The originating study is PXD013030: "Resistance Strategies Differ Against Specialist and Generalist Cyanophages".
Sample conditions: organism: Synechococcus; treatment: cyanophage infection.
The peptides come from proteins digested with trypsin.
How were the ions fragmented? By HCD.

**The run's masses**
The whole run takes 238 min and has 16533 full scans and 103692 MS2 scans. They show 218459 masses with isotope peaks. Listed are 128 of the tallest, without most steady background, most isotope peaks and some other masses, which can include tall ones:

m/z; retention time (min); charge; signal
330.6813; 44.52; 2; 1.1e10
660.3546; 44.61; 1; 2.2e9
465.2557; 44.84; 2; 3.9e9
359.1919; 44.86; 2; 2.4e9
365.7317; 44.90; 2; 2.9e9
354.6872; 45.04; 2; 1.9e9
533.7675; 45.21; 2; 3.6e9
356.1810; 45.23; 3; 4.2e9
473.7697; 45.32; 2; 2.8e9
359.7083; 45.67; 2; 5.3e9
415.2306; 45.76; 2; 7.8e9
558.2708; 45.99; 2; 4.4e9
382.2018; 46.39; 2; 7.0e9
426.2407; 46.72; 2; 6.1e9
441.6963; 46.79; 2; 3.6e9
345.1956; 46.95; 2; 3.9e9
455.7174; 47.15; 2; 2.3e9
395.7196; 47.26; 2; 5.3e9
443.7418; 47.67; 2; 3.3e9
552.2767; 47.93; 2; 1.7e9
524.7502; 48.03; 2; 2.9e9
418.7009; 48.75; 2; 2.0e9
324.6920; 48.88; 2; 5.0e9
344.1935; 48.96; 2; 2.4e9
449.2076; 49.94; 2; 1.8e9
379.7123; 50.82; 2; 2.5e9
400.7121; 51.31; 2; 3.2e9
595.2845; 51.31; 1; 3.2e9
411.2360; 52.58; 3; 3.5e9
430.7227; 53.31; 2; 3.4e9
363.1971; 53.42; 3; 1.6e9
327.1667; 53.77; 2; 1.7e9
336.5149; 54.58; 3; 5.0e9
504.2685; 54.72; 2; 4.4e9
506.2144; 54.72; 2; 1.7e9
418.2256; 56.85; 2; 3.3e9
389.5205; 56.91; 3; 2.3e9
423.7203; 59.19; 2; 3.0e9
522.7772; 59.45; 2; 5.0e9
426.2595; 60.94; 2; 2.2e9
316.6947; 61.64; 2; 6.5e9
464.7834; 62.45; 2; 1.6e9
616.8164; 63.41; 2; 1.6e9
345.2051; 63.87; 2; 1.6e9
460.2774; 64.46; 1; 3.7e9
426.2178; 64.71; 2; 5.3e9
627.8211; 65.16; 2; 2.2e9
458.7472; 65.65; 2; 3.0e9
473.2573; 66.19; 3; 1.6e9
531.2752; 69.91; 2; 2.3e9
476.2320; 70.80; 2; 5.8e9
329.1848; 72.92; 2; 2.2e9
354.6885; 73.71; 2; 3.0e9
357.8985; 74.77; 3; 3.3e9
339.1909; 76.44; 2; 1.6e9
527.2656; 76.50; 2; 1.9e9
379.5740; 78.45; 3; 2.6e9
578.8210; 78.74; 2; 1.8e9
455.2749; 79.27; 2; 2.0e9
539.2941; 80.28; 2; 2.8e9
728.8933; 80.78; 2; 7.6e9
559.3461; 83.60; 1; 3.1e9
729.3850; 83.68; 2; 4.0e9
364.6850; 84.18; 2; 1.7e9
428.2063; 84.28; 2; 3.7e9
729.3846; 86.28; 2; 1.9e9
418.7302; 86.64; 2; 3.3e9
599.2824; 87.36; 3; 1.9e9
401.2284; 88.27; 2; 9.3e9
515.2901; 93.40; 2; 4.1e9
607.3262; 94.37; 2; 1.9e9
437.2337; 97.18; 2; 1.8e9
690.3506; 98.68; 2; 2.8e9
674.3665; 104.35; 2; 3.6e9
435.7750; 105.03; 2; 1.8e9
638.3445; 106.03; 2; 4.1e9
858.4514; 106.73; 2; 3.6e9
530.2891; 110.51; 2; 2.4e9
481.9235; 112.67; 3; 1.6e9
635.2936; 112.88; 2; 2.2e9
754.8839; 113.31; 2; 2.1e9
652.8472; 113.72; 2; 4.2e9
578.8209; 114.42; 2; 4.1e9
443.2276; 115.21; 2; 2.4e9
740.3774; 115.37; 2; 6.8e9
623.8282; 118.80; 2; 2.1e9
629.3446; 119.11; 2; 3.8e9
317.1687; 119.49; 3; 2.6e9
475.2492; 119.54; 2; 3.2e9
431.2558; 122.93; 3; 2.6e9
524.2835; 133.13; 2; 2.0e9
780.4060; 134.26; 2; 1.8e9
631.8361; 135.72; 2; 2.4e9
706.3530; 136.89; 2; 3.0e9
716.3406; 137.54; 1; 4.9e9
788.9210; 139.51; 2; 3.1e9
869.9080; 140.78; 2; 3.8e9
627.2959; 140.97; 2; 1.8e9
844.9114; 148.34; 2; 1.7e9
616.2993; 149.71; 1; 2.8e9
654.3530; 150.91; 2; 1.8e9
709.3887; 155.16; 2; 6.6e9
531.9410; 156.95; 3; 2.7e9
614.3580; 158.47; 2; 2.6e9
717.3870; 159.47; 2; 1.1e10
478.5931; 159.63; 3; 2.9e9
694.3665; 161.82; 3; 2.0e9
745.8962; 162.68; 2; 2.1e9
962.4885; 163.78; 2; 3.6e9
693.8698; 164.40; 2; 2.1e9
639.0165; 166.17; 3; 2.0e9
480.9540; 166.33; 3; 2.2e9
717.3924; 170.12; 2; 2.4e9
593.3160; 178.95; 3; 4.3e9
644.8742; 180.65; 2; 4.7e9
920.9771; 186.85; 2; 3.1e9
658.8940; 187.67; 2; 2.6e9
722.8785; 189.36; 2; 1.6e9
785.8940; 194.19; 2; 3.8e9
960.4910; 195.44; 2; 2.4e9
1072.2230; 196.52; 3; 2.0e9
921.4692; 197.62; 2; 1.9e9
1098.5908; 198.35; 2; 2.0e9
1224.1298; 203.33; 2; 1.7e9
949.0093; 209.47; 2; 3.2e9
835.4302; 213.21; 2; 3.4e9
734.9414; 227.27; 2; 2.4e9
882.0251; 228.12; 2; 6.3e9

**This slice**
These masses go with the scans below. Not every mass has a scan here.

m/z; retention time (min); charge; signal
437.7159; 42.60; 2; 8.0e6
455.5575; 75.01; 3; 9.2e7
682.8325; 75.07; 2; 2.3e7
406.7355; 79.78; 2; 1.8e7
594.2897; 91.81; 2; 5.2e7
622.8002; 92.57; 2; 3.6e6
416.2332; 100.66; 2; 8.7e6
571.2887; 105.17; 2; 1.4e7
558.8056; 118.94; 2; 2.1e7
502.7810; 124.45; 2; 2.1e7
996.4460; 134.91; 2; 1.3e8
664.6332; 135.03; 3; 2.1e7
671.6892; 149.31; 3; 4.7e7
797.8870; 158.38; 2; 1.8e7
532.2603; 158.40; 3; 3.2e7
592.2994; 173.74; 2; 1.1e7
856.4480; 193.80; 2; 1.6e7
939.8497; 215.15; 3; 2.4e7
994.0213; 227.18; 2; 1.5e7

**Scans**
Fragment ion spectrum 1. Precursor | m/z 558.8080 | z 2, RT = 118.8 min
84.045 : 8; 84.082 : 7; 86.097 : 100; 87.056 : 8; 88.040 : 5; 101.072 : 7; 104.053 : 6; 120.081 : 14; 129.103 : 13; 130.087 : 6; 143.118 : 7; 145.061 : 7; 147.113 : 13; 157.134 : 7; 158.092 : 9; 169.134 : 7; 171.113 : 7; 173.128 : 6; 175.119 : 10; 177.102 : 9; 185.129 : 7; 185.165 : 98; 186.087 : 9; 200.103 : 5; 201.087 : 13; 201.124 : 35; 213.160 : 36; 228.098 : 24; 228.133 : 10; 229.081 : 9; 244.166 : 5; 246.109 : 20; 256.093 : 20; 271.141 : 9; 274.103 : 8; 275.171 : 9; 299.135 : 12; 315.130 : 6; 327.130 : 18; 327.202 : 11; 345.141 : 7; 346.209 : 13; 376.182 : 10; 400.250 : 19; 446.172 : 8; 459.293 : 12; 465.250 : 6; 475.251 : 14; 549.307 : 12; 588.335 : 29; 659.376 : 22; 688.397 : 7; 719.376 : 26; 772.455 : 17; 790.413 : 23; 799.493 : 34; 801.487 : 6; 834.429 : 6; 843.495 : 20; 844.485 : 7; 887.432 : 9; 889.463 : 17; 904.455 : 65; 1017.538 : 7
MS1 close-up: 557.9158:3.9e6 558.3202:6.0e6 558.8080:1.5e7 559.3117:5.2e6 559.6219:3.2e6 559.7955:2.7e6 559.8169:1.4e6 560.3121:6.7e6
First choice: VLNAMELAQK
Certainty: firm
Matched peaks:
84.045 : 8 [immonium E-H2O]; 84.082 : 7 [immonium K-NH3]; 86.097 : 100 [immonium L/I]; 87.056 : 8 [immonium N]; 88.040 : 5 [?]; 101.072 : 7 [immonium Q]; 104.053 : 6 [immonium M]; 120.081 : 14 [?]; 129.103 : 13 [y1-H2O]; 130.087 : 6 [y1-NH3]; 143.118 : 7 [?]; 145.061 : 7 [?]; 147.113 : 13 [y1]; 157.134 : 7 [int LA-CO]; 158.092 : 9 [int NA-CO]; 169.134 : 7 [?]; 171.113 : 7 [?]; 173.128 : 6 [?]; 175.119 : 10 [?]; 177.102 : 9 [?]; 185.129 : 7 [int LA]; 185.165 : 98 [a2]; 186.087 : 9 [int NA]; 200.103 : 5 [int AQ]; 201.087 : 13 [?]; 201.124 : 35 [?]; 213.160 : 36 [b2]; 228.098 : 24 [?]; 228.133 : 10 [int LN]; 229.081 : 9 [?]; 244.166 : 5 [?]; 246.109 : 20 [?]; 256.093 : 20 [?]; 271.141 : 9 [?]; 274.103 : 8 [?]; 275.171 : 9 [y2]; 299.135 : 12 [?]; 315.130 : 6 [?]; 327.130 : 18 [?]; 327.202 : 11 [b3]; 345.141 : 7 [?]; 346.209 : 13 [y3]; 376.182 : 10 [?]; 400.250 : 19 [?]; 446.172 : 8 [int NAME]; 459.293 : 12 [y4]; 465.250 : 6 [?]; 475.251 : 14 [?]; 549.307 : 12 [?]; 588.335 : 29 [y5]; 659.376 : 22 [?]; 688.397 : 7 [?]; 719.376 : 26 [y6]; 772.455 : 17 [?]; 790.413 : 23 [y7]; 799.493 : 34 [?]; 801.487 : 6 [?]; 834.429 : 6 [?]; 843.495 : 20 [?]; 844.485 : 7 [?]; 887.432 : 9 [y8-NH3]; 889.463 : 17 [?]; 904.455 : 65 [y8]; 1017.538 : 7 [y9]

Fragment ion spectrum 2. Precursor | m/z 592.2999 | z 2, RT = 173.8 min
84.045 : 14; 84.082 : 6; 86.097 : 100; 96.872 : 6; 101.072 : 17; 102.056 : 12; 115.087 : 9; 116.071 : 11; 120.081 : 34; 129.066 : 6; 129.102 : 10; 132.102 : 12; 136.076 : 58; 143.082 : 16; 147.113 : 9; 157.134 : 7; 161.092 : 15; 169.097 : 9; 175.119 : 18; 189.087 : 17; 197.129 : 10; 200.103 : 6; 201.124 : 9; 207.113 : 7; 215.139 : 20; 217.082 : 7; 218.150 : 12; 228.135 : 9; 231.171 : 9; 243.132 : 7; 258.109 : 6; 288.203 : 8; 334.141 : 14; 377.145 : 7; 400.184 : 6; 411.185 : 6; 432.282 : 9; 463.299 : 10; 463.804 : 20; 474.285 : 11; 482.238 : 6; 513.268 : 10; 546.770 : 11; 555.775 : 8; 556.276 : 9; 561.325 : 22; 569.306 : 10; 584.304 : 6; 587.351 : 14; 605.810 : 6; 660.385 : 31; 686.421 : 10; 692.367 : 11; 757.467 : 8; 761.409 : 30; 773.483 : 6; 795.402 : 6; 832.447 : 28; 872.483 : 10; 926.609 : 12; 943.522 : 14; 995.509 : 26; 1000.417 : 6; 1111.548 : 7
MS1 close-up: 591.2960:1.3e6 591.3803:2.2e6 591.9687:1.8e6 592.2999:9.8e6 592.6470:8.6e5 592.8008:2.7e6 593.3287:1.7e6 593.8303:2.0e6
First choice: STYATWWIR
Certainty: firm
Matched peaks:
84.045 : 14 [?]; 84.082 : 6 [?]; 86.097 : 100 [immonium L/I]; 96.872 : 6 [?]; 101.072 : 17 [?]; 102.056 : 12 [?]; 115.087 : 9 [?]; 116.071 : 11 [?]; 120.081 : 34 [?]; 129.066 : 6 [?]; 129.102 : 10 [?]; 132.102 : 12 [?]; 136.076 : 58 [immonium Y]; 143.082 : 16 [?]; 147.113 : 9 [?]; 157.134 : 7 [?]; 161.092 : 15 [a2]; 169.097 : 9 [?]; 175.119 : 18 [y1]; 189.087 : 17 [b2]; 197.129 : 10 [?]; 200.103 : 6 [?]; 201.124 : 9 [?]; 207.113 : 7 [?]; 215.139 : 20 [?]; 217.082 : 7 [?]; 218.150 : 12 [?]; 228.135 : 9 [?]; 231.171 : 9 [?]; 243.132 : 7 [?]; 258.109 : 6 [?]; 288.203 : 8 [y2]; 334.141 : 14 [b3-H2O]; 377.145 : 7 [?]; 400.184 : 6 [?]; 411.185 : 6 [?]; 432.282 : 9 [?]; 463.299 : 10 [?]; 463.804 : 20 [?]; 474.285 : 11 [y3]; 482.238 : 6 [?]; 513.268 : 10 [?]; 546.770 : 11 [?]; 555.775 : 8 [?]; 556.276 : 9 [?]; 561.325 : 22 [?]; 569.306 : 10 [?]; 584.304 : 6 [?]; 587.351 : 14 [?]; 605.810 : 6 [?]; 660.385 : 31 [?]; 686.421 : 10 [?]; 692.367 : 11 [?]; 757.467 : 8 [?]; 761.409 : 30 [y5]; 773.483 : 6 [?]; 795.402 : 6 [?]; 832.447 : 28 [y6]; 872.483 : 10 [?]; 926.609 : 12 [?]; 943.522 : 14 [?]; 995.509 : 26 [y7]; 1000.417 : 6 [?]; 1111.548 : 7 [?]

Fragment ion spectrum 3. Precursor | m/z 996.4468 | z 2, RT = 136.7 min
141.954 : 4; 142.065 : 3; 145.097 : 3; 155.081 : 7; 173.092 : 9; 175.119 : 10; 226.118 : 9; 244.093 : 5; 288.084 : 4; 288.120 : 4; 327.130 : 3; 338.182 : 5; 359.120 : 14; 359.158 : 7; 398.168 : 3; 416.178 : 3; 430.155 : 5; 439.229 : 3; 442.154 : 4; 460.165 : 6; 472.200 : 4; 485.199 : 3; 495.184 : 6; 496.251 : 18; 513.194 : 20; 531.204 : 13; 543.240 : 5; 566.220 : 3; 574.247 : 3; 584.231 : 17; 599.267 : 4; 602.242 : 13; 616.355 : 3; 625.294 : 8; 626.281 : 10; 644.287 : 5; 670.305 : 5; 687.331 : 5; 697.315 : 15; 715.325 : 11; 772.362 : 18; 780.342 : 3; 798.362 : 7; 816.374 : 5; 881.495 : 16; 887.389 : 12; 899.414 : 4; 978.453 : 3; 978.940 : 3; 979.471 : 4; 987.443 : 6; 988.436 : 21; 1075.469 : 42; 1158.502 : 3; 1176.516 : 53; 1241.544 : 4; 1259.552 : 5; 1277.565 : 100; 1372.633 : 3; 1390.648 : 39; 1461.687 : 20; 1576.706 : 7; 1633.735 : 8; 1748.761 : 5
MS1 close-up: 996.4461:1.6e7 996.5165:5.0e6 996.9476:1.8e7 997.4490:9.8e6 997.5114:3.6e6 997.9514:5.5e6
First choice: ATADGDALTTSTDFEGTYR
Certainty: firm
Matched peaks:
141.954 : 4 [?]; 142.065 : 3 [?]; 145.097 : 3 [a2]; 155.081 : 7 [b2-H2O]; 173.092 : 9 [b2]; 175.119 : 10 [y1]; 226.118 : 9 [b3-H2O]; 244.093 : 5 [int ADG]; 288.084 : 4 [int DGD]; 288.120 : 4 [int TAD]; 327.130 : 3 [?]; 338.182 : 5 [y2]; 359.120 : 14 [int ADGD]; 359.158 : 7 [b4]; 398.168 : 3 [b5-H2O]; 416.178 : 3 [b5]; 430.155 : 5 [?]; 439.229 : 3 [y3]; 442.154 : 4 [?]; 460.165 : 6 [?]; 472.200 : 4 [?]; 485.199 : 3 [?]; 495.184 : 6 [?]; 496.251 : 18 [y4]; 513.194 : 20 [b6-H2O]; 531.204 : 13 [b6]; 543.240 : 5 [?]; 566.220 : 3 [?]; 574.247 : 3 [a7]; 584.231 : 17 [b7-H2O]; 599.267 : 4 [?]; 602.242 : 13 [b7]; 616.355 : 3 [?]; 625.294 : 8 [y5]; 626.281 : 10 [?]; 644.287 : 5 [?]; 670.305 : 5 [?]; 687.331 : 5 [a8]; 697.315 : 15 [b8-H2O]; 715.325 : 11 [b8]; 772.362 : 18 [y6]; 780.342 : 3 [y14-NH3(2+)]; 798.362 : 7 [b9-H2O]; 816.374 : 5 [b9]; 881.495 : 16 [?]; 887.389 : 12 [y7]; 899.414 : 4 [b10-H2O]; 978.453 : 3 [?]; 978.940 : 3 [?]; 979.471 : 4 [?]; 987.443 : 6 [precursor-H2O(2+)]; 988.436 : 21 [y8]; 1075.469 : 42 [y9]; 1158.502 : 3 [y10-H2O]; 1176.516 : 53 [y10]; 1241.544 : 4 [?]; 1259.552 : 5 [y11-H2O]; 1277.565 : 100 [y11]; 1372.633 : 3 [y12-H2O]; 1390.648 : 39 [y12]; 1461.687 : 20 [y13]; 1576.706 : 7 [y14]; 1633.735 : 8 [y15]; 1748.761 : 5 [y16]

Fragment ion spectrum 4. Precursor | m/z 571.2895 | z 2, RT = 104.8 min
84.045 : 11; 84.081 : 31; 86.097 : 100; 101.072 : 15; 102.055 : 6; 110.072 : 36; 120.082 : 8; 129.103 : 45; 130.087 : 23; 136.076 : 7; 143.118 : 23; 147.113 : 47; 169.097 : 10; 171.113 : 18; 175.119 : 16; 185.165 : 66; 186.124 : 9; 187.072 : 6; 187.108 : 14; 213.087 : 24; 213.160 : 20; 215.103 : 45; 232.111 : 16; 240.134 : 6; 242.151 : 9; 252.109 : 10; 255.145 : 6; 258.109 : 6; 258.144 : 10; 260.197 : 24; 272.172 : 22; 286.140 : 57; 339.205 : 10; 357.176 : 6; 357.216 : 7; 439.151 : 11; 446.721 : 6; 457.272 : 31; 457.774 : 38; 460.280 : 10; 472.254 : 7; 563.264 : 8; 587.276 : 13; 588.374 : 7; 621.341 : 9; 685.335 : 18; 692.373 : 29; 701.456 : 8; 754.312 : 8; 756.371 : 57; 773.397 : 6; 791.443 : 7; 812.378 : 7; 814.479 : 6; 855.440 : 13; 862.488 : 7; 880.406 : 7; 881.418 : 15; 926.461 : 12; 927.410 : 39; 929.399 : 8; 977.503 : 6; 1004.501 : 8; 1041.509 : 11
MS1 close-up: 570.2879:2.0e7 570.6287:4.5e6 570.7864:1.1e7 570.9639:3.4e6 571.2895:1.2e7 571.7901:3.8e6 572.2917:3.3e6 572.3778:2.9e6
First choice: HNLMEELQK
Certainty: fair
Alternatives: VDAVASM[Oxidation]LYR at M+1 (speculative)
The evidence is split between these peptides.
Matched peaks, taking the likeliest candidate:
84.045 : 11 [immonium E-H2O]; 84.081 : 31 [immonium K-NH3]; 86.097 : 100 [immonium L/I]; 101.072 : 15 [immonium Q]; 102.055 : 6 [immonium E]; 110.072 : 36 [immonium H]; 120.082 : 8 [?]; 129.103 : 45 [y1-H2O]; 130.087 : 23 [y1-NH3]; 136.076 : 7 [?]; 143.118 : 23 [?]; 147.113 : 47 [y1]; 169.097 : 10 [?]; 171.113 : 18 [?]; 175.119 : 16 [?]; 185.165 : 66 [?]; 186.124 : 9 [?]; 187.072 : 6 [?]; 187.108 : 14 [?]; 213.087 : 24 [?]; 213.160 : 20 [?]; 215.103 : 45 [?]; 232.111 : 16 [?]; 240.134 : 6 [?]; 242.151 : 9 [?]; 252.109 : 10 [b2]; 255.145 : 6 [?]; 258.109 : 6 [?]; 258.144 : 10 [y2-NH3]; 260.197 : 24 [?]; 272.172 : 22 [?]; 286.140 : 57 [?]; 339.205 : 10 [?]; 357.176 : 6 [?]; 357.216 : 7 [?]; 439.151 : 11 [?]; 446.721 : 6 [?]; 457.272 : 31 [?]; 457.774 : 38 [?]; 460.280 : 10 [?]; 472.254 : 7 [?]; 563.264 : 8 [?]; 587.276 : 13 [?]; 588.374 : 7 [?]; 621.341 : 9 [?]; 685.335 : 18 [?]; 692.373 : 29 [?]; 701.456 : 8 [?]; 754.312 : 8 [b6]; 756.371 : 57 [?]; 773.397 : 6 [?]; 791.443 : 7 [?]; 812.378 : 7 [?]; 814.479 : 6 [?]; 855.440 : 13 [?]; 862.488 : 7 [?]; 880.406 : 7 [?]; 881.418 : 15 [?]; 926.461 : 12 [?]; 927.410 : 39 [?]; 929.399 : 8 [?]; 977.503 : 6 [?]; 1004.501 : 8 [y8]; 1041.509 : 11 [?]

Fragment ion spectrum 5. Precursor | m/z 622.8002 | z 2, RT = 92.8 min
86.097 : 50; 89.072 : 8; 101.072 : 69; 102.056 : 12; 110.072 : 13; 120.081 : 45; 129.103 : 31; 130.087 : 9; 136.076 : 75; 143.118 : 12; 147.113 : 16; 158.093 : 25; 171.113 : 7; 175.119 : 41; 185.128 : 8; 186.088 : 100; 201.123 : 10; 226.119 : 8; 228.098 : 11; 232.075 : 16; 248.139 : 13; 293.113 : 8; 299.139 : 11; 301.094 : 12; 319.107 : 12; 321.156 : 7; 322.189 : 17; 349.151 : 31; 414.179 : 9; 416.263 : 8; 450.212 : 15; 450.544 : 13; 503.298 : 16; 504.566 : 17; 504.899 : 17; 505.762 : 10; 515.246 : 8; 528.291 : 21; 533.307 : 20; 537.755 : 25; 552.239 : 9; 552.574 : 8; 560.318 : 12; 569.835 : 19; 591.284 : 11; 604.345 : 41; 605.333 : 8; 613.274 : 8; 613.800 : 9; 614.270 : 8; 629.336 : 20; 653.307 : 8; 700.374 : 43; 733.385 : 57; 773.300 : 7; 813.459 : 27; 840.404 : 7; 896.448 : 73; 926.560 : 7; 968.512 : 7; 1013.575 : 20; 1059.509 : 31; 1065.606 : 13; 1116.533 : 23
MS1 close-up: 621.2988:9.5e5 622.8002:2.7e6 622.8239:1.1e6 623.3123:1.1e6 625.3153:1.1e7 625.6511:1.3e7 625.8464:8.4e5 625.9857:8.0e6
First choice: [Carbamidomethyl]-AGYYETSGALR
Certainty: good
Matched peaks:
86.097 : 50 [immonium L/I]; 89.072 : 8 [?]; 101.072 : 69 [a1]; 102.056 : 12 [immonium E]; 110.072 : 13 [?]; 120.081 : 45 [?]; 129.103 : 31 [?]; 130.087 : 9 [?]; 136.076 : 75 [immonium Y]; 143.118 : 12 [?]; 147.113 : 16 [?]; 158.093 : 25 [a2]; 171.113 : 7 [?]; 175.119 : 41 [y1]; 185.128 : 8 [int AL]; 186.088 : 100 [b2]; 201.123 : 10 [?]; 226.119 : 8 [?]; 228.098 : 11 [?]; 232.075 : 16 [?]; 248.139 : 13 [?]; 293.113 : 8 [int YE]; 299.139 : 11 [?]; 301.094 : 12 [?]; 319.107 : 12 [?]; 321.156 : 7 [a3]; 322.189 : 17 [?]; 349.151 : 31 [b3]; 414.179 : 9 [?]; 416.263 : 8 [y4]; 450.212 : 15 [?]; 450.544 : 13 [?]; 503.298 : 16 [y5]; 504.566 : 17 [?]; 504.899 : 17 [?]; 505.762 : 10 [?]; 515.246 : 8 [?]; 528.291 : 21 [?]; 533.307 : 20 [?]; 537.755 : 25 [?]; 552.239 : 9 [?]; 552.574 : 8 [?]; 560.318 : 12 [?]; 569.835 : 19 [?]; 591.284 : 11 [?]; 604.345 : 41 [y6]; 605.333 : 8 [?]; 613.274 : 8 [?]; 613.800 : 9 [precursor-H2O(2+)]; 614.270 : 8 [?]; 629.336 : 20 [?]; 653.307 : 8 [?]; 700.374 : 43 [?]; 733.385 : 57 [y7]; 773.300 : 7 [?]; 813.459 : 27 [?]; 840.404 : 7 [?]; 896.448 : 73 [y8]; 926.560 : 7 [?]; 968.512 : 7 [?]; 1013.575 : 20 [?]; 1059.509 : 31 [y9]; 1065.606 : 13 [?]; 1116.533 : 23 [y10]

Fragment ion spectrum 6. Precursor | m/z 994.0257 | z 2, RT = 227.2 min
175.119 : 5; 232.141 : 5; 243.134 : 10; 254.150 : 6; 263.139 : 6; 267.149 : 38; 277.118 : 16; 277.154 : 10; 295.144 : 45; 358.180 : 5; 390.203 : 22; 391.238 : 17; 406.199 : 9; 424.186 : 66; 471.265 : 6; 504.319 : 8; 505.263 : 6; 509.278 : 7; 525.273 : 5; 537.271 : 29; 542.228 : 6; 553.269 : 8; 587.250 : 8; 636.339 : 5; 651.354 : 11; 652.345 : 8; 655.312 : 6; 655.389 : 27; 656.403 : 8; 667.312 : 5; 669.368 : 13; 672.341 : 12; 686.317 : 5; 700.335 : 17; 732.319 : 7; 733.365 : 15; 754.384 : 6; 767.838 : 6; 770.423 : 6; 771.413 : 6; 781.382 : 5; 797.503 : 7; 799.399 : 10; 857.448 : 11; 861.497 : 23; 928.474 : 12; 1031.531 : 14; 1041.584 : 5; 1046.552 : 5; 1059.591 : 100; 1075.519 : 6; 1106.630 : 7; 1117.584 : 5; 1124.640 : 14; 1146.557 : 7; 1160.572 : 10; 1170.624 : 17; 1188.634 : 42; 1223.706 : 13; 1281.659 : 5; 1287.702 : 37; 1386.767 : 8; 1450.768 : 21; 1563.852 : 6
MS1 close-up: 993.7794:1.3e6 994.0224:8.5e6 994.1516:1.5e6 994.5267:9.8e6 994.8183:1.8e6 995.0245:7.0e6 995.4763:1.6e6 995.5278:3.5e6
First choice: FFELYVEPTPIM[Oxidation]LPFK
Certainty: good
Matched peaks:
175.119 : 5 [?]; 232.141 : 5 [?]; 243.134 : 10 [int EL]; 254.150 : 6 [?]; 263.139 : 6 [int YV]; 267.149 : 38 [a2]; 277.118 : 16 [int FE]; 277.154 : 10 [y2-NH3]; 295.144 : 45 [b2]; 358.180 : 5 [int PIM[Oxidation]]; 390.203 : 22 [int FEL]; 391.238 : 17 [y3]; 406.199 : 9 [int ELY]; 424.186 : 66 [b3]; 471.265 : 6 [int PIM[Oxidation]L]; 504.319 : 8 [y4]; 505.263 : 6 [int ELYV]; 509.278 : 7 [a4]; 525.273 : 5 [?]; 537.271 : 29 [b4]; 542.228 : 6 [?]; 553.269 : 8 [int FELY]; 587.250 : 8 [?]; 636.339 : 5 [?]; 651.354 : 11 [y5]; 652.345 : 8 [?]; 655.312 : 6 [?]; 655.389 : 27 [?]; 656.403 : 8 [?]; 667.312 : 5 [?]; 669.368 : 13 [int PTPIM[Oxidation]L]; 672.341 : 12 [a5]; 686.317 : 5 [?]; 700.335 : 17 [b5]; 732.319 : 7 [?]; 733.365 : 15 [?]; 754.384 : 6 [?]; 767.838 : 6 [?]; 770.423 : 6 [?]; 771.413 : 6 [a6]; 781.382 : 5 [?]; 797.503 : 7 [?]; 799.399 : 10 [b6]; 857.448 : 11 [?]; 861.497 : 23 [y7]; 928.474 : 12 [?]; 1031.531 : 14 [?]; 1041.584 : 5 [y9-H2O]; 1046.552 : 5 [?]; 1059.591 : 100 [y9]; 1075.519 : 6 [?]; 1106.630 : 7 [?]; 1117.584 : 5 [?]; 1124.640 : 14 [y10-CH4SO]; 1146.557 : 7 [?]; 1160.572 : 10 [?]; 1170.624 : 17 [y10-H2O]; 1188.634 : 42 [y10]; 1223.706 : 13 [y11-CH4SO]; 1281.659 : 5 [?]; 1287.702 : 37 [y11]; 1386.767 : 8 [y12-CH4SO]; 1450.768 : 21 [y12]; 1563.852 : 6 [y13]

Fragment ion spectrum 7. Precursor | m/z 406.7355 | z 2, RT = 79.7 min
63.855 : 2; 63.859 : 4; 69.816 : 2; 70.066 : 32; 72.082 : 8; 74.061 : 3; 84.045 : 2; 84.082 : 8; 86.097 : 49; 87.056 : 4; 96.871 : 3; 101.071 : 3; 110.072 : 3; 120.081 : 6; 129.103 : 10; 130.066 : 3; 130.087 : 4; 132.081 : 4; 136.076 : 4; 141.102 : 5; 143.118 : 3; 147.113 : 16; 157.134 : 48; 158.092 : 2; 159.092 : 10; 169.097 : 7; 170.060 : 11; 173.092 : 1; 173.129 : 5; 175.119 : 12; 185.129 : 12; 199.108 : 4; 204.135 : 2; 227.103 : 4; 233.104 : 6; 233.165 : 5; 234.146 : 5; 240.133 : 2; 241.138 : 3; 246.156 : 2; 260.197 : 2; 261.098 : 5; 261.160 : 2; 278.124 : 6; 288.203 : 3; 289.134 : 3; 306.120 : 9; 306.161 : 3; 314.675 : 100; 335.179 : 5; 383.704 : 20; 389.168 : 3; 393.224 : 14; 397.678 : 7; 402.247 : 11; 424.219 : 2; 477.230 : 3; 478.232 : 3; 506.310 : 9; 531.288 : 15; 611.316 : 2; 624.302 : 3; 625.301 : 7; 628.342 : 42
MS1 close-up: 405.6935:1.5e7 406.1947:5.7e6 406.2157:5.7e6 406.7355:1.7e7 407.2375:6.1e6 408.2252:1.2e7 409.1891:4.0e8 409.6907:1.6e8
First choice: ALPENLR
Certainty: fair
Matched peaks:
63.855 : 2 [?]; 63.859 : 4 [?]; 69.816 : 2 [?]; 70.066 : 32 [immonium P]; 72.082 : 8 [?]; 74.061 : 3 [?]; 84.045 : 2 [immonium E-H2O]; 84.082 : 8 [?]; 86.097 : 49 [immonium L/I]; 87.056 : 4 [immonium N]; 96.871 : 3 [?]; 101.071 : 3 [?]; 110.072 : 3 [?]; 120.081 : 6 [?]; 129.103 : 10 [?]; 130.066 : 3 [?]; 130.087 : 4 [?]; 132.081 : 4 [?]; 136.076 : 4 [?]; 141.102 : 5 [?]; 143.118 : 3 [?]; 147.113 : 16 [?]; 157.134 : 48 [a2]; 158.092 : 2 [y1-NH3]; 159.092 : 10 [?]; 169.097 : 7 [?]; 170.060 : 11 [?]; 173.092 : 1 [?]; 173.129 : 5 [?]; 175.119 : 12 [y1]; 185.129 : 12 [b2]; 199.108 : 4 [int PE-CO]; 204.135 : 2 [?]; 227.103 : 4 [int PE]; 233.104 : 6 [?]; 233.165 : 5 [?]; 234.146 : 5 [?]; 240.133 : 2 [?]; 241.138 : 3 [?]; 246.156 : 2 [?]; 260.197 : 2 [?]; 261.098 : 5 [?]; 261.160 : 2 [?]; 278.124 : 6 [?]; 288.203 : 3 [y2]; 289.134 : 3 [?]; 306.120 : 9 [?]; 306.161 : 3 [y5-NH3(2+)]; 314.675 : 100 [y5(2+)]; 335.179 : 5 [?]; 383.704 : 20 [?]; 389.168 : 3 [?]; 393.224 : 14 [?]; 397.678 : 7 [?]; 402.247 : 11 [y3]; 424.219 : 2 [?]; 477.230 : 3 [?]; 478.232 : 3 [?]; 506.310 : 9 [?]; 531.288 : 15 [y4]; 611.316 : 2 [y5-NH3]; 624.302 : 3 [?]; 625.301 : 7 [?]; 628.342 : 42 [y5]

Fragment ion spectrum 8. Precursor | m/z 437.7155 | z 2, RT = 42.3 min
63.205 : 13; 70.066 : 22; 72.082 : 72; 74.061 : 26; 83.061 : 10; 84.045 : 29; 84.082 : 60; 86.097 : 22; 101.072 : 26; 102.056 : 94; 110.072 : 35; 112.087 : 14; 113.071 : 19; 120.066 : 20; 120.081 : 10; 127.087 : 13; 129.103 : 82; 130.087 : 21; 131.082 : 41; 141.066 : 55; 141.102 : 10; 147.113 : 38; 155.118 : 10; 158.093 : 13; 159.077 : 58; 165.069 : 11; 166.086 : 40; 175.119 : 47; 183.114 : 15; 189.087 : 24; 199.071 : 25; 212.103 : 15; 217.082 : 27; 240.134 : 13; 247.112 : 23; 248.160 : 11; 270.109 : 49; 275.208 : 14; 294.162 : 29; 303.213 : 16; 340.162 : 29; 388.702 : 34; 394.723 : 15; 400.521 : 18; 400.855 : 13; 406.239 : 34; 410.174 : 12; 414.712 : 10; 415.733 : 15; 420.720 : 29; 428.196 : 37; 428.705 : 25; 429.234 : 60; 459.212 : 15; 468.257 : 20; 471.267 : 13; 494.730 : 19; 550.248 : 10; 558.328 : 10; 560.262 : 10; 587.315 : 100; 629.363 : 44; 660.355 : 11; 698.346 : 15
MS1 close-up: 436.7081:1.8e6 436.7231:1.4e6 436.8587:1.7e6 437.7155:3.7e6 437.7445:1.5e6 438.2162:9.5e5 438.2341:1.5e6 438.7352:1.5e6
First choice: ASEPNQKT
Certainty: good
Matched peaks:
63.205 : 13 [?]; 70.066 : 22 [immonium P]; 72.082 : 72 [?]; 74.061 : 26 [immonium T]; 83.061 : 10 [?]; 84.045 : 29 [immonium E-H2O]; 84.082 : 60 [immonium K-NH3]; 86.097 : 22 [?]; 101.072 : 26 [immonium Q]; 102.056 : 94 [y1-H2O]; 110.072 : 35 [?]; 112.087 : 14 [?]; 113.071 : 19 [?]; 120.066 : 20 [y1]; 120.081 : 10 [?]; 127.087 : 13 [?]; 129.103 : 82 [?]; 130.087 : 21 [?]; 131.082 : 41 [a2]; 141.066 : 55 [b2-H2O]; 141.102 : 10 [?]; 147.113 : 38 [?]; 155.118 : 10 [?]; 158.093 : 13 [?]; 159.077 : 58 [b2]; 165.069 : 11 [?]; 166.086 : 40 [?]; 175.119 : 47 [?]; 183.114 : 15 [?]; 189.087 : 24 [?]; 199.071 : 25 [?]; 212.103 : 15 [?]; 217.082 : 27 [?]; 240.134 : 13 [?]; 247.112 : 23 [?]; 248.160 : 11 [y2]; 270.109 : 49 [b3-H2O]; 275.208 : 14 [?]; 294.162 : 29 [y5(2+)]; 303.213 : 16 [?]; 340.162 : 29 [int PNQ]; 388.702 : 34 [?]; 394.723 : 15 [?]; 400.521 : 18 [?]; 400.855 : 13 [?]; 406.239 : 34 [?]; 410.174 : 12 [?]; 414.712 : 10 [?]; 415.733 : 15 [?]; 420.720 : 29 [?]; 428.196 : 37 [?]; 428.705 : 25 [?]; 429.234 : 60 [?]; 459.212 : 15 [?]; 468.257 : 20 [int PNQK]; 471.267 : 13 [?]; 494.730 : 19 [?]; 550.248 : 10 [?]; 558.328 : 10 [?]; 560.262 : 10 [?]; 587.315 : 100 [y5]; 629.363 : 44 [?]; 660.355 : 11 [?]; 698.346 : 15 [y6-H2O]

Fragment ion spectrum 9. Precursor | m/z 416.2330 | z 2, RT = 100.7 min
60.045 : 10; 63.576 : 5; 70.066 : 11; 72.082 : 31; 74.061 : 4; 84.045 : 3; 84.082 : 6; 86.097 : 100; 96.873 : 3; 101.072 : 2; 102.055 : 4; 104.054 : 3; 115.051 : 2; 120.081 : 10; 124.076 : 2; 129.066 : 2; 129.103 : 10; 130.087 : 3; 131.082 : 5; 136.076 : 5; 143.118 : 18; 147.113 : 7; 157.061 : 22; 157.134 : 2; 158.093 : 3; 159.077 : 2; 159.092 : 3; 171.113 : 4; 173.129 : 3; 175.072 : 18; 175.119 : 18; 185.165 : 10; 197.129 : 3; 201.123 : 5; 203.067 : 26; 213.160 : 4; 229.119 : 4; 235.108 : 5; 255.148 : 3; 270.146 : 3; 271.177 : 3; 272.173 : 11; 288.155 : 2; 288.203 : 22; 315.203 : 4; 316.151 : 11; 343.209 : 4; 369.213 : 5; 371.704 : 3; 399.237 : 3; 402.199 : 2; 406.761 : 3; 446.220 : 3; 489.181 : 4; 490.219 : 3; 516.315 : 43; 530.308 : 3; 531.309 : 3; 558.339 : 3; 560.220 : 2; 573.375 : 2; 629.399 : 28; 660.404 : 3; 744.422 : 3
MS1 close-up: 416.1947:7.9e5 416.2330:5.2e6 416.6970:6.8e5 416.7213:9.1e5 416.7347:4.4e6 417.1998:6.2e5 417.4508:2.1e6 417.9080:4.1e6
First choice: SDLVELR
Certainty: good
Matched peaks:
60.045 : 10 [a1]; 63.576 : 5 [?]; 70.066 : 11 [?]; 72.082 : 31 [immonium V]; 74.061 : 4 [?]; 84.045 : 3 [immonium E-H2O]; 84.082 : 6 [?]; 86.097 : 100 [immonium L/I]; 96.873 : 3 [?]; 101.072 : 2 [?]; 102.055 : 4 [immonium E]; 104.054 : 3 [?]; 115.051 : 2 [?]; 120.081 : 10 [?]; 124.076 : 2 [?]; 129.066 : 2 [?]; 129.103 : 10 [?]; 130.087 : 3 [?]; 131.082 : 5 [?]; 136.076 : 5 [?]; 143.118 : 18 [?]; 147.113 : 7 [?]; 157.061 : 22 [?]; 157.134 : 2 [?]; 158.093 : 3 [y1-NH3]; 159.077 : 2 [?]; 159.092 : 3 [?]; 171.113 : 4 [?]; 173.129 : 3 [?]; 175.072 : 18 [a2]; 175.119 : 18 [y1]; 185.165 : 10 [int LV-CO]; 197.129 : 3 [?]; 201.123 : 5 [int DL-CO]; 203.067 : 26 [b2]; 213.160 : 4 [int LV]; 229.119 : 4 [int DL]; 235.108 : 5 [?]; 255.148 : 3 [?]; 270.146 : 3 [?]; 271.177 : 3 [y2-NH3]; 272.173 : 11 [?]; 288.155 : 2 [a3]; 288.203 : 22 [y2]; 315.203 : 4 [y5(2+)]; 316.151 : 11 [b3]; 343.209 : 4 [?]; 369.213 : 5 [?]; 371.704 : 3 [?]; 399.237 : 3 [y3-H2O]; 402.199 : 2 [?]; 406.761 : 3 [?]; 446.220 : 3 [?]; 489.181 : 4 [?]; 490.219 : 3 [?]; 516.315 : 43 [y4]; 530.308 : 3 [?]; 531.309 : 3 [?]; 558.339 : 3 [?]; 560.220 : 2 [?]; 573.375 : 2 [?]; 629.399 : 28 [y5]; 660.404 : 3 [?]; 744.422 : 3 [y6]

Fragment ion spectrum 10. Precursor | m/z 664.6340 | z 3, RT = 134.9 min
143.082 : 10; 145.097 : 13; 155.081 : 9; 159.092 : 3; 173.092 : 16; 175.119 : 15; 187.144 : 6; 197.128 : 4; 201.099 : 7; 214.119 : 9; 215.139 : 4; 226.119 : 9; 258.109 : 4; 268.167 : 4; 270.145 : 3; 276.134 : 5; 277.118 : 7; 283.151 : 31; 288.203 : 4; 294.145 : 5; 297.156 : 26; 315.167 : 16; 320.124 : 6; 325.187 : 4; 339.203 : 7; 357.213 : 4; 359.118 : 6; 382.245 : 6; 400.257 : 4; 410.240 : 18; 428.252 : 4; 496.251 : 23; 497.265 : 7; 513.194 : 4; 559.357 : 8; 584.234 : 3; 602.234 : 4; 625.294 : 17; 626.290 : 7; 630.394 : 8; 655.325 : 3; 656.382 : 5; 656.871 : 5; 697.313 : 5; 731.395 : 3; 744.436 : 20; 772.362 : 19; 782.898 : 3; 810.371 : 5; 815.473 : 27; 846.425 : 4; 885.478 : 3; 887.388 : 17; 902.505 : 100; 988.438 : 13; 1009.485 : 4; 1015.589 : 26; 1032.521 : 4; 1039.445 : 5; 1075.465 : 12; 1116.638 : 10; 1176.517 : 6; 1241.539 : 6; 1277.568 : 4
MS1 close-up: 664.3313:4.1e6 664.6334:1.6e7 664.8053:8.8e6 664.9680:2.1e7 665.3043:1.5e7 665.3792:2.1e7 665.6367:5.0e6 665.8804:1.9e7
Same neutral mass as scan 3, at another charge, but 2 min earlier. Recurring here: scan 3's y4, y5, y6, y7, y8, y9, y10 and y11.
First choice: ATADGDALTTSTDFEGTYR
Certainty: firm
Matched peaks:
143.082 : 10 [?]; 145.097 : 13 [a2]; 155.081 : 9 [b2-H2O]; 159.092 : 3 [?]; 173.092 : 16 [b2]; 175.119 : 15 [y1]; 187.144 : 6 [?]; 197.128 : 4 [?]; 201.099 : 7 [?]; 214.119 : 9 [?]; 215.139 : 4 [?]; 226.119 : 9 [b3-H2O]; 258.109 : 4 [?]; 268.167 : 4 [?]; 270.145 : 3 [?]; 276.134 : 5 [?]; 277.118 : 7 [?]; 283.151 : 31 [?]; 288.203 : 4 [?]; 294.145 : 5 [?]; 297.156 : 26 [?]; 315.167 : 16 [?]; 320.124 : 6 [?]; 325.187 : 4 [?]; 339.203 : 7 [?]; 357.213 : 4 [?]; 359.118 : 6 [int ADGD]; 382.245 : 6 [?]; 400.257 : 4 [?]; 410.240 : 18 [?]; 428.252 : 4 [?]; 496.251 : 23 [y4]; 497.265 : 7 [?]; 513.194 : 4 [b6-H2O]; 559.357 : 8 [?]; 584.234 : 3 [b7-H2O]; 602.234 : 4 [?]; 625.294 : 17 [y5]; 626.290 : 7 [?]; 630.394 : 8 [?]; 655.325 : 3 [?]; 656.382 : 5 [?]; 656.871 : 5 [?]; 697.313 : 5 [b8-H2O]; 731.395 : 3 [?]; 744.436 : 20 [?]; 772.362 : 19 [y6]; 782.898 : 3 [?]; 810.371 : 5 [?]; 815.473 : 27 [?]; 846.425 : 4 [?]; 885.478 : 3 [?]; 887.388 : 17 [y7]; 902.505 : 100 [?]; 988.438 : 13 [y8]; 1009.485 : 4 [?]; 1015.589 : 26 [?]; 1032.521 : 4 [?]; 1039.445 : 5 [?]; 1075.465 : 12 [y9]; 1116.638 : 10 [?]; 1176.517 : 6 [y10]; 1241.539 : 6 [?]; 1277.568 : 4 [y11]
Likely interfering peptide: AAATISANASAIIR (2+), giving b2 = 143.08 | b3 = 214.12 | y2 = 288.20 | b4 = 315.17 | b5 = 428.25 | y5 = 559.36 | y6 = 630.39 | y7 = 744.44 | y8 = 815.47 | y9 = 902.51 | y10 = 1015.59 | y11 = 1116.64

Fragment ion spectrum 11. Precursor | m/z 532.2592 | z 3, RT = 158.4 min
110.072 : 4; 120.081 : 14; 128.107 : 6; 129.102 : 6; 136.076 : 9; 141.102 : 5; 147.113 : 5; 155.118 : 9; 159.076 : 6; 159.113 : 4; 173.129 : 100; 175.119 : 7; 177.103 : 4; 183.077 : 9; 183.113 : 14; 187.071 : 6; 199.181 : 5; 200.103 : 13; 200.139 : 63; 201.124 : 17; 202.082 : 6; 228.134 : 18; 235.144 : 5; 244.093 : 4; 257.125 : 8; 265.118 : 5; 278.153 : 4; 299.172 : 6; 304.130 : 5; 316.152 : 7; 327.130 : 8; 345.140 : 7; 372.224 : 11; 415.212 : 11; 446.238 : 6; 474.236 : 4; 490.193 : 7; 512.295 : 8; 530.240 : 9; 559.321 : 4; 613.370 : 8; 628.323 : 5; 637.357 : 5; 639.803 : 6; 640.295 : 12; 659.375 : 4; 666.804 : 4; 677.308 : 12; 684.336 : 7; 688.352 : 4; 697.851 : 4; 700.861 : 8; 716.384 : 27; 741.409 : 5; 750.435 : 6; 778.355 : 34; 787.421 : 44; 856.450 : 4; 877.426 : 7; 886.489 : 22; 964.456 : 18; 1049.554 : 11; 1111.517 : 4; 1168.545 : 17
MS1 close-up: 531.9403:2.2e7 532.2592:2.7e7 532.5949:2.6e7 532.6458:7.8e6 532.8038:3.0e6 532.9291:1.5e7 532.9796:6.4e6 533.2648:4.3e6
First choice: NLAQGFSVTFDHMK
Certainty: good
Matched peaks:
110.072 : 4 [immonium H]; 120.081 : 14 [immonium F]; 128.107 : 6 [?]; 129.102 : 6 [y1-H2O]; 136.076 : 9 [?]; 141.102 : 5 [?]; 147.113 : 5 [y1]; 155.118 : 9 [?]; 159.076 : 6 [?]; 159.113 : 4 [?]; 173.129 : 100 [?]; 175.119 : 7 [?]; 177.103 : 4 [?]; 183.077 : 9 [?]; 183.113 : 14 [?]; 187.071 : 6 [?]; 199.181 : 5 [?]; 200.103 : 13 [?]; 200.139 : 63 [a2]; 201.124 : 17 [?]; 202.082 : 6 [?]; 228.134 : 18 [b2]; 235.144 : 5 [?]; 244.093 : 4 [?]; 257.125 : 8 [int AQG]; 265.118 : 5 [?]; 278.153 : 4 [y2]; 299.172 : 6 [b3]; 304.130 : 5 [?]; 316.152 : 7 [?]; 327.130 : 8 [?]; 345.140 : 7 [?]; 372.224 : 11 [?]; 415.212 : 11 [y3]; 446.238 : 6 [?]; 474.236 : 4 [?]; 490.193 : 7 [?]; 512.295 : 8 [?]; 530.240 : 9 [y4]; 559.321 : 4 [?]; 613.370 : 8 [?]; 628.323 : 5 [?]; 637.357 : 5 [?]; 639.803 : 6 [y11-H2O(2+)]; 640.295 : 12 [y11-NH3(2+)]; 659.375 : 4 [?]; 666.804 : 4 [?]; 677.308 : 12 [y5]; 684.336 : 7 [?]; 688.352 : 4 [?]; 697.851 : 4 [?]; 700.861 : 8 [?]; 716.384 : 27 [?]; 741.409 : 5 [?]; 750.435 : 6 [?]; 778.355 : 34 [y6]; 787.421 : 44 [?]; 856.450 : 4 [?]; 877.426 : 7 [y7]; 886.489 : 22 [?]; 964.456 : 18 [y8]; 1049.554 : 11 [?]; 1111.517 : 4 [y9]; 1168.545 : 17 [y10]

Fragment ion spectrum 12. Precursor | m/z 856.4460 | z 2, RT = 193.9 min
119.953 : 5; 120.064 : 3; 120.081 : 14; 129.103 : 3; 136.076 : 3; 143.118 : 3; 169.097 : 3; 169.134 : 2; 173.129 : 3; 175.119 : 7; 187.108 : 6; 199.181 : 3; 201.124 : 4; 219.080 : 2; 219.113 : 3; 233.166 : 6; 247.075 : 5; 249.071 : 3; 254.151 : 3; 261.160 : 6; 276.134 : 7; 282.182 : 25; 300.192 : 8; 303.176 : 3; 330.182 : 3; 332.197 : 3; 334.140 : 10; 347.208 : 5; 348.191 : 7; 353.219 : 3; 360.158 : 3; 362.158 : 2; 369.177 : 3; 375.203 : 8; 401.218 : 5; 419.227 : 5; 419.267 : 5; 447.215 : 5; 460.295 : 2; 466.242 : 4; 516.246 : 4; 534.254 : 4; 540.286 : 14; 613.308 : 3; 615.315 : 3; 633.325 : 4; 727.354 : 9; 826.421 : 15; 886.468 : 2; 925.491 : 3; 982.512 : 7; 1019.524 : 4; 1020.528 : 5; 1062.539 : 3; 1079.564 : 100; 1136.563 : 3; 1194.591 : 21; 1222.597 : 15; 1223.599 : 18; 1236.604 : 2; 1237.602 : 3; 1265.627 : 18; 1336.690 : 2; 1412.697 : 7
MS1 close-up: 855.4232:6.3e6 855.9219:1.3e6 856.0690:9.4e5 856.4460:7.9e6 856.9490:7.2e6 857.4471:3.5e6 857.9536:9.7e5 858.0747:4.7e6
First choice: VSLFADPGVVNFYQR
Certainty: firm
Matched peaks:
119.953 : 5 [?]; 120.064 : 3 [?]; 120.081 : 14 [immonium F]; 129.103 : 3 [?]; 136.076 : 3 [immonium Y]; 143.118 : 3 [?]; 169.097 : 3 [b2-H2O]; 169.134 : 2 [?]; 173.129 : 3 [int SL-CO]; 175.119 : 7 [y1]; 187.108 : 6 [b2]; 199.181 : 3 [?]; 201.124 : 4 [int SL]; 219.080 : 2 [?]; 219.113 : 3 [int FA]; 233.166 : 6 [int LF-CO]; 247.075 : 5 [?]; 249.071 : 3 [?]; 254.151 : 3 [int PGV]; 261.160 : 6 [int LF]; 276.134 : 7 [?]; 282.182 : 25 [b3-H2O]; 300.192 : 8 [b3]; 303.176 : 3 [y2]; 330.182 : 3 [int SLF-H2O]; 332.197 : 3 [int LFA]; 334.140 : 10 [int FAD]; 347.208 : 5 [?]; 348.191 : 7 [int SLF]; 353.219 : 3 [int PGVV]; 360.158 : 3 [?]; 362.158 : 2 [?]; 369.177 : 3 [int DPGV]; 375.203 : 8 [?]; 401.218 : 5 [?]; 419.227 : 5 [int SLFA]; 419.267 : 5 [?]; 447.215 : 5 [?]; 460.295 : 2 [?]; 466.242 : 4 [y3]; 516.246 : 4 [?]; 534.254 : 4 [?]; 540.286 : 14 [y9(2+)]; 613.308 : 3 [y4]; 615.315 : 3 [b6-H2O]; 633.325 : 4 [b6]; 727.354 : 9 [y5]; 826.421 : 15 [y6]; 886.468 : 2 [b9]; 925.491 : 3 [y7]; 982.512 : 7 [y8]; 1019.524 : 4 [?]; 1020.528 : 5 [?]; 1062.539 : 3 [y9-NH3]; 1079.564 : 100 [y9]; 1136.563 : 3 [?]; 1194.591 : 21 [y10]; 1222.597 : 15 [?]; 1223.599 : 18 [?]; 1236.604 : 2 [?]; 1237.602 : 3 [?]; 1265.627 : 18 [y11]; 1336.690 : 2 [?]; 1412.697 : 7 [y12]

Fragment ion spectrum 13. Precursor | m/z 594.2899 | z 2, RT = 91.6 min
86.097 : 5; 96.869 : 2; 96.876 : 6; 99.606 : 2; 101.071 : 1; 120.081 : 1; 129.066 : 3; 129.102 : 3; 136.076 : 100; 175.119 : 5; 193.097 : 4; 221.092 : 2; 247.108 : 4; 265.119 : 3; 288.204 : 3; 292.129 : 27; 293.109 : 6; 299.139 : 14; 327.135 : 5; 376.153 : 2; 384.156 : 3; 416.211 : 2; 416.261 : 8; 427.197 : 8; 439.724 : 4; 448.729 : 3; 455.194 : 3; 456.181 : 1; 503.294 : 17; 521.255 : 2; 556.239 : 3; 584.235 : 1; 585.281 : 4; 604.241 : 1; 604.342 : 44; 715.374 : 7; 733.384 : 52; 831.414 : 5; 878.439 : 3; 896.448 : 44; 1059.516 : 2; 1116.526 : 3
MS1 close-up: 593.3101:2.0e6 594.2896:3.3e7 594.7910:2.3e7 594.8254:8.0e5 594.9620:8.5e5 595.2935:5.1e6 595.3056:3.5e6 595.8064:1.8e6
Relative to scan 5, the neutral mass is about 57.02 Da lighter. Shared peaks include scan 5's y1, y4, y5, y6, y7, y8, y9 and y10. Moved by the same mass: scan 5's b2 to 129.07, b3 to 292.13.
First choice: AGYYETSGALR
Certainty: firm
Matched peaks:
86.097 : 5 [immonium L/I]; 96.869 : 2 [?]; 96.876 : 6 [?]; 99.606 : 2 [?]; 101.071 : 1 [a2]; 120.081 : 1 [?]; 129.066 : 3 [b2]; 129.102 : 3 [?]; 136.076 : 100 [immonium Y]; 175.119 : 5 [y1]; 193.097 : 4 [int GY-CO]; 221.092 : 2 [int GY]; 247.108 : 4 [?]; 265.119 : 3 [?]; 288.204 : 3 [y2]; 292.129 : 27 [b3]; 293.109 : 6 [?]; 299.139 : 14 [int YY-CO]; 327.135 : 5 [int YY]; 376.153 : 2 [?]; 384.156 : 3 [int GYY]; 416.211 : 2 [?]; 416.261 : 8 [y4]; 427.197 : 8 [a4]; 439.724 : 4 [y8-H2O(2+)]; 448.729 : 3 [y8(2+)]; 455.194 : 3 [b4]; 456.181 : 1 [?]; 503.294 : 17 [y5]; 521.255 : 2 [y9-H2O(2+)]; 556.239 : 3 [a5]; 584.235 : 1 [b5]; 585.281 : 4 [precursor-H2O(2+)]; 604.241 : 1 [?]; 604.342 : 44 [y6]; 715.374 : 7 [y7-H2O]; 733.384 : 52 [y7]; 831.414 : 5 [?]; 878.439 : 3 [y8-H2O]; 896.448 : 44 [y8]; 1059.516 : 2 [y9]; 1116.526 : 3 [y10]

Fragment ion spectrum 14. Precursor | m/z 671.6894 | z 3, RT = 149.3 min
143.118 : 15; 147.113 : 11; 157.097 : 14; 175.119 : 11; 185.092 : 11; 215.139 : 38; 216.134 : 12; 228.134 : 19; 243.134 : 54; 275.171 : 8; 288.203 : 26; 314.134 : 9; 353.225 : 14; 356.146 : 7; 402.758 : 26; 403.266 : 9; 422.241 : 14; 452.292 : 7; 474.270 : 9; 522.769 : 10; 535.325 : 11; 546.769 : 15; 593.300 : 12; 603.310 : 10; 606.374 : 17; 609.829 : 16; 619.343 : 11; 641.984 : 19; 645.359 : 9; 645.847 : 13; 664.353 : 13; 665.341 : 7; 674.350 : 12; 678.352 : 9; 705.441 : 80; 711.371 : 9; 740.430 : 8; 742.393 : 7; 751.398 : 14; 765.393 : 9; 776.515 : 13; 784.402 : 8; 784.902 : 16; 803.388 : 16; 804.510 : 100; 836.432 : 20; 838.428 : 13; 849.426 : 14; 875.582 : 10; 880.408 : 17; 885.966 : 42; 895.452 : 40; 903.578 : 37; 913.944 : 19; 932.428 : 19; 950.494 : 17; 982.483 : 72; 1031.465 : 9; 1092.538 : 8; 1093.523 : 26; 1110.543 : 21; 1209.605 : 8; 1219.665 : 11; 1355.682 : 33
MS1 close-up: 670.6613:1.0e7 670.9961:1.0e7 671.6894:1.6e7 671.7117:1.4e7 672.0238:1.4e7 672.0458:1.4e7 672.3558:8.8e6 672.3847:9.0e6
First choice: IEVTSKPQVVEEAEADLR
Certainty: firm
Matched peaks:
143.118 : 15 [?]; 147.113 : 11 [?]; 157.097 : 14 [?]; 175.119 : 11 [y1]; 185.092 : 11 [?]; 215.139 : 38 [a2]; 216.134 : 12 [?]; 228.134 : 19 [?]; 243.134 : 54 [b2]; 275.171 : 8 [?]; 288.203 : 26 [y2]; 314.134 : 9 [?]; 353.225 : 14 [?]; 356.146 : 7 [?]; 402.758 : 26 [?]; 403.266 : 9 [?]; 422.241 : 14 [?]; 452.292 : 7 [?]; 474.270 : 9 [y4]; 522.769 : 10 [?]; 535.325 : 11 [?]; 546.769 : 15 [?]; 593.300 : 12 [?]; 603.310 : 10 [y5]; 606.374 : 17 [?]; 609.829 : 16 [?]; 619.343 : 11 [?]; 641.984 : 19 [?]; 645.359 : 9 [?]; 645.847 : 13 [?]; 664.353 : 13 [?]; 665.341 : 7 [?]; 674.350 : 12 [y6]; 678.352 : 9 [y12(2+)]; 705.441 : 80 [?]; 711.371 : 9 [?]; 740.430 : 8 [?]; 742.393 : 7 [y13(2+)]; 751.398 : 14 [?]; 765.393 : 9 [?]; 776.515 : 13 [?]; 784.402 : 8 [?]; 784.902 : 16 [?]; 803.388 : 16 [y7]; 804.510 : 100 [?]; 836.432 : 20 [y15(2+)]; 838.428 : 13 [?]; 849.426 : 14 [?]; 875.582 : 10 [?]; 880.408 : 17 [?]; 885.966 : 42 [y16(2+)]; 895.452 : 40 [?]; 903.578 : 37 [?]; 913.944 : 19 [?]; 932.428 : 19 [y8]; 950.494 : 17 [y17(2+)]; 982.483 : 72 [?]; 1031.465 : 9 [?]; 1092.538 : 8 [?]; 1093.523 : 26 [?]; 1110.543 : 21 [?]; 1209.605 : 8 [?]; 1219.665 : 11 [?]; 1355.682 : 33 [y12]
Likely interfering peptide: IPRPAAVVVQSGSSELFQK (3+), giving y1 = 147.11 | y2 = 275.17 | y3 = 422.24 | y4 = 535.33 | b6 = 606.37 | b7 = 705.44 | y6 = 751.40 | b8 = 804.51 | y7 = 838.43 | y8 = 895.45 | b9 = 903.58 | y9 = 982.48 | y10 = 1110.54 | y11 = 1209.61

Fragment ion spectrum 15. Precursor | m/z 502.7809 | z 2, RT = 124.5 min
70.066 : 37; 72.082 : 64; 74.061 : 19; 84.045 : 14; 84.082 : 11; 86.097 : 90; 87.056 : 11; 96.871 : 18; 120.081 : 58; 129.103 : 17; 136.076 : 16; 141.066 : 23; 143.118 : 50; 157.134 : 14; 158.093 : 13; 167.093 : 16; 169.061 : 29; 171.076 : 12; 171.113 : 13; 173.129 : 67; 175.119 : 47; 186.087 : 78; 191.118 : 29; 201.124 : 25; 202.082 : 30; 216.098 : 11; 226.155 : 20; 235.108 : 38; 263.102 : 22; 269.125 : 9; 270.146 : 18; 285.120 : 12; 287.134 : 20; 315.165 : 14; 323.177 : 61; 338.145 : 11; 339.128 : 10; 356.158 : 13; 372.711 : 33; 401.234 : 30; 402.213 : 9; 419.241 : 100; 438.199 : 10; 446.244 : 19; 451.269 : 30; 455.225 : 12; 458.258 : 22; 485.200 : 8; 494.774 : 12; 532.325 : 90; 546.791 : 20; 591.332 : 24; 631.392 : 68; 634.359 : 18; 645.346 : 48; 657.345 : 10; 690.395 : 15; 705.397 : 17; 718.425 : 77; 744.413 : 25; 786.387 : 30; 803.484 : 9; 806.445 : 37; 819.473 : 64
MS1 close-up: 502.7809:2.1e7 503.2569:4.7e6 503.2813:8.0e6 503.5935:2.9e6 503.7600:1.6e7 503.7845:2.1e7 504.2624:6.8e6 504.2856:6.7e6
First choice: ANTSVLPFR
Certainty: firm
Matched peaks:
70.066 : 37 [immonium P]; 72.082 : 64 [immonium V]; 74.061 : 19 [immonium T]; 84.045 : 14 [?]; 84.082 : 11 [?]; 86.097 : 90 [immonium L/I]; 87.056 : 11 [immonium N]; 96.871 : 18 [?]; 120.081 : 58 [immonium F]; 129.103 : 17 [?]; 136.076 : 16 [?]; 141.066 : 23 [?]; 143.118 : 50 [?]; 157.134 : 14 [?]; 158.093 : 13 [a2]; 167.093 : 16 [?]; 169.061 : 29 [b2-NH3]; 171.076 : 12 [?]; 171.113 : 13 [?]; 173.129 : 67 [?]; 175.119 : 47 [y1]; 186.087 : 78 [b2]; 191.118 : 29 [?]; 201.124 : 25 [?]; 202.082 : 30 [?]; 216.098 : 11 [int NT]; 226.155 : 20 [?]; 235.108 : 38 [?]; 263.102 : 22 [?]; 269.125 : 9 [b3-H2O]; 270.146 : 18 [?]; 285.120 : 12 [?]; 287.134 : 20 [b3]; 315.165 : 14 [?]; 323.177 : 61 [?]; 338.145 : 11 [?]; 339.128 : 10 [?]; 356.158 : 13 [b4-H2O]; 372.711 : 33 [?]; 401.234 : 30 [y7-H2O(2+)]; 402.213 : 9 [y3-NH3]; 419.241 : 100 [y3]; 438.199 : 10 [?]; 446.244 : 19 [?]; 451.269 : 30 [?]; 455.225 : 12 [b5-H2O]; 458.258 : 22 [y8-H2O(2+)]; 485.200 : 8 [?]; 494.774 : 12 [?]; 532.325 : 90 [y4]; 546.791 : 20 [?]; 591.332 : 24 [?]; 631.392 : 68 [y5]; 634.359 : 18 [?]; 645.346 : 48 [?]; 657.345 : 10 [?]; 690.395 : 15 [?]; 705.397 : 17 [?]; 718.425 : 77 [y6]; 744.413 : 25 [?]; 786.387 : 30 [?]; 803.484 : 9 [?]; 806.445 : 37 [?]; 819.473 : 64 [y7]

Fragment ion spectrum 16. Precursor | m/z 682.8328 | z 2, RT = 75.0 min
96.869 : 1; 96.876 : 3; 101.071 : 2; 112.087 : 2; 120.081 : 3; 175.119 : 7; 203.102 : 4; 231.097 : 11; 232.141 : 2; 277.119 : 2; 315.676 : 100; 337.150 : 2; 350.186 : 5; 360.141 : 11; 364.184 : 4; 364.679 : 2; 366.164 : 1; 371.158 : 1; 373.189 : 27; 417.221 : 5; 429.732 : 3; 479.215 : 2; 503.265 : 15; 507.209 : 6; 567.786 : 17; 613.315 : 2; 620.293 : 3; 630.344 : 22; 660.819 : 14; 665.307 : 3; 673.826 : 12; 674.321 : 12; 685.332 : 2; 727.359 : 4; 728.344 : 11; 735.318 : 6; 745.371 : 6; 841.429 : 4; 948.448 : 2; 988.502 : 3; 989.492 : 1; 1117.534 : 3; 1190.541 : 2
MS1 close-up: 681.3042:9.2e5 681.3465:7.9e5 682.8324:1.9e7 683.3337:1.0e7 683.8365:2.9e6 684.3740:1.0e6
First choice: TEEFLN[Deamidated]GRGQGR
Certainty: firm
Matched peaks:
96.869 : 1 [?]; 96.876 : 3 [?]; 101.071 : 2 [immonium Q]; 112.087 : 2 [immonium R-NH3]; 120.081 : 3 [immonium F]; 175.119 : 7 [y1]; 203.102 : 4 [a2]; 231.097 : 11 [b2]; 232.141 : 2 [y2]; 277.119 : 2 [int EF]; 315.676 : 100 [y6(2+)]; 337.150 : 2 [?]; 350.186 : 5 [?]; 360.141 : 11 [b3]; 364.184 : 4 [?]; 364.679 : 2 [y7-NH3(2+)]; 366.164 : 1 [?]; 371.158 : 1 [?]; 373.189 : 27 [y7(2+)]; 417.221 : 5 [y4]; 429.732 : 3 [y8(2+)]; 479.215 : 2 [a4]; 503.265 : 15 [y9(2+)]; 507.209 : 6 [b4]; 567.786 : 17 [y10(2+)]; 613.315 : 2 [y6-NH3]; 620.293 : 3 [b5]; 630.344 : 22 [y6]; 660.819 : 14 [?]; 665.307 : 3 [?]; 673.826 : 12 [precursor-H2O(2+)]; 674.321 : 12 [precursor-NH3(2+)]; 685.332 : 2 [?]; 727.359 : 4 [?]; 728.344 : 11 [y7-NH3]; 735.318 : 6 [b6]; 745.371 : 6 [y7]; 841.429 : 4 [y8-NH3]; 948.448 : 2 [b8]; 988.502 : 3 [y9-NH3]; 989.492 : 1 [?]; 1117.534 : 3 [y10-NH3]; 1190.541 : 2 [b11]

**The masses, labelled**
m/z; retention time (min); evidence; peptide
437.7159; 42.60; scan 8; ASEPNQKT
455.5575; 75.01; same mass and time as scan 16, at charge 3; TEEFLN[Deamidated]GRGQGR
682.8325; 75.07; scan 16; TEEFLN[Deamidated]GRGQGR
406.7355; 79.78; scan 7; ALPENLR (uncertain)
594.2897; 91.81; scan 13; AGYYETSGALR
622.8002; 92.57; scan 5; [Carbamidomethyl]-AGYYETSGALR
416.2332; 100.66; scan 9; SDLVELR
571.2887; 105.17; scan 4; HNLMEELQK (uncertain)
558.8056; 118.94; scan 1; VLNAMELAQK
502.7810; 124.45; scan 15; ANTSVLPFR
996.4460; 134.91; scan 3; ATADGDALTTSTDFEGTYR
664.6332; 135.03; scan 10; ATADGDALTTSTDFEGTYR
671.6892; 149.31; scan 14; IEVTSKPQVVEEAEADLR
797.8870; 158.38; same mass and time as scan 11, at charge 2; NLAQGFSVTFDHMK
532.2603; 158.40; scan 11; NLAQGFSVTFDHMK
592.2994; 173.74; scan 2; STYATWWIR
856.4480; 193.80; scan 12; VSLFADPGVVNFYQR
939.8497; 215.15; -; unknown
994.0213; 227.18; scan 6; FFELYVEPTPIM[Oxidation]LPFK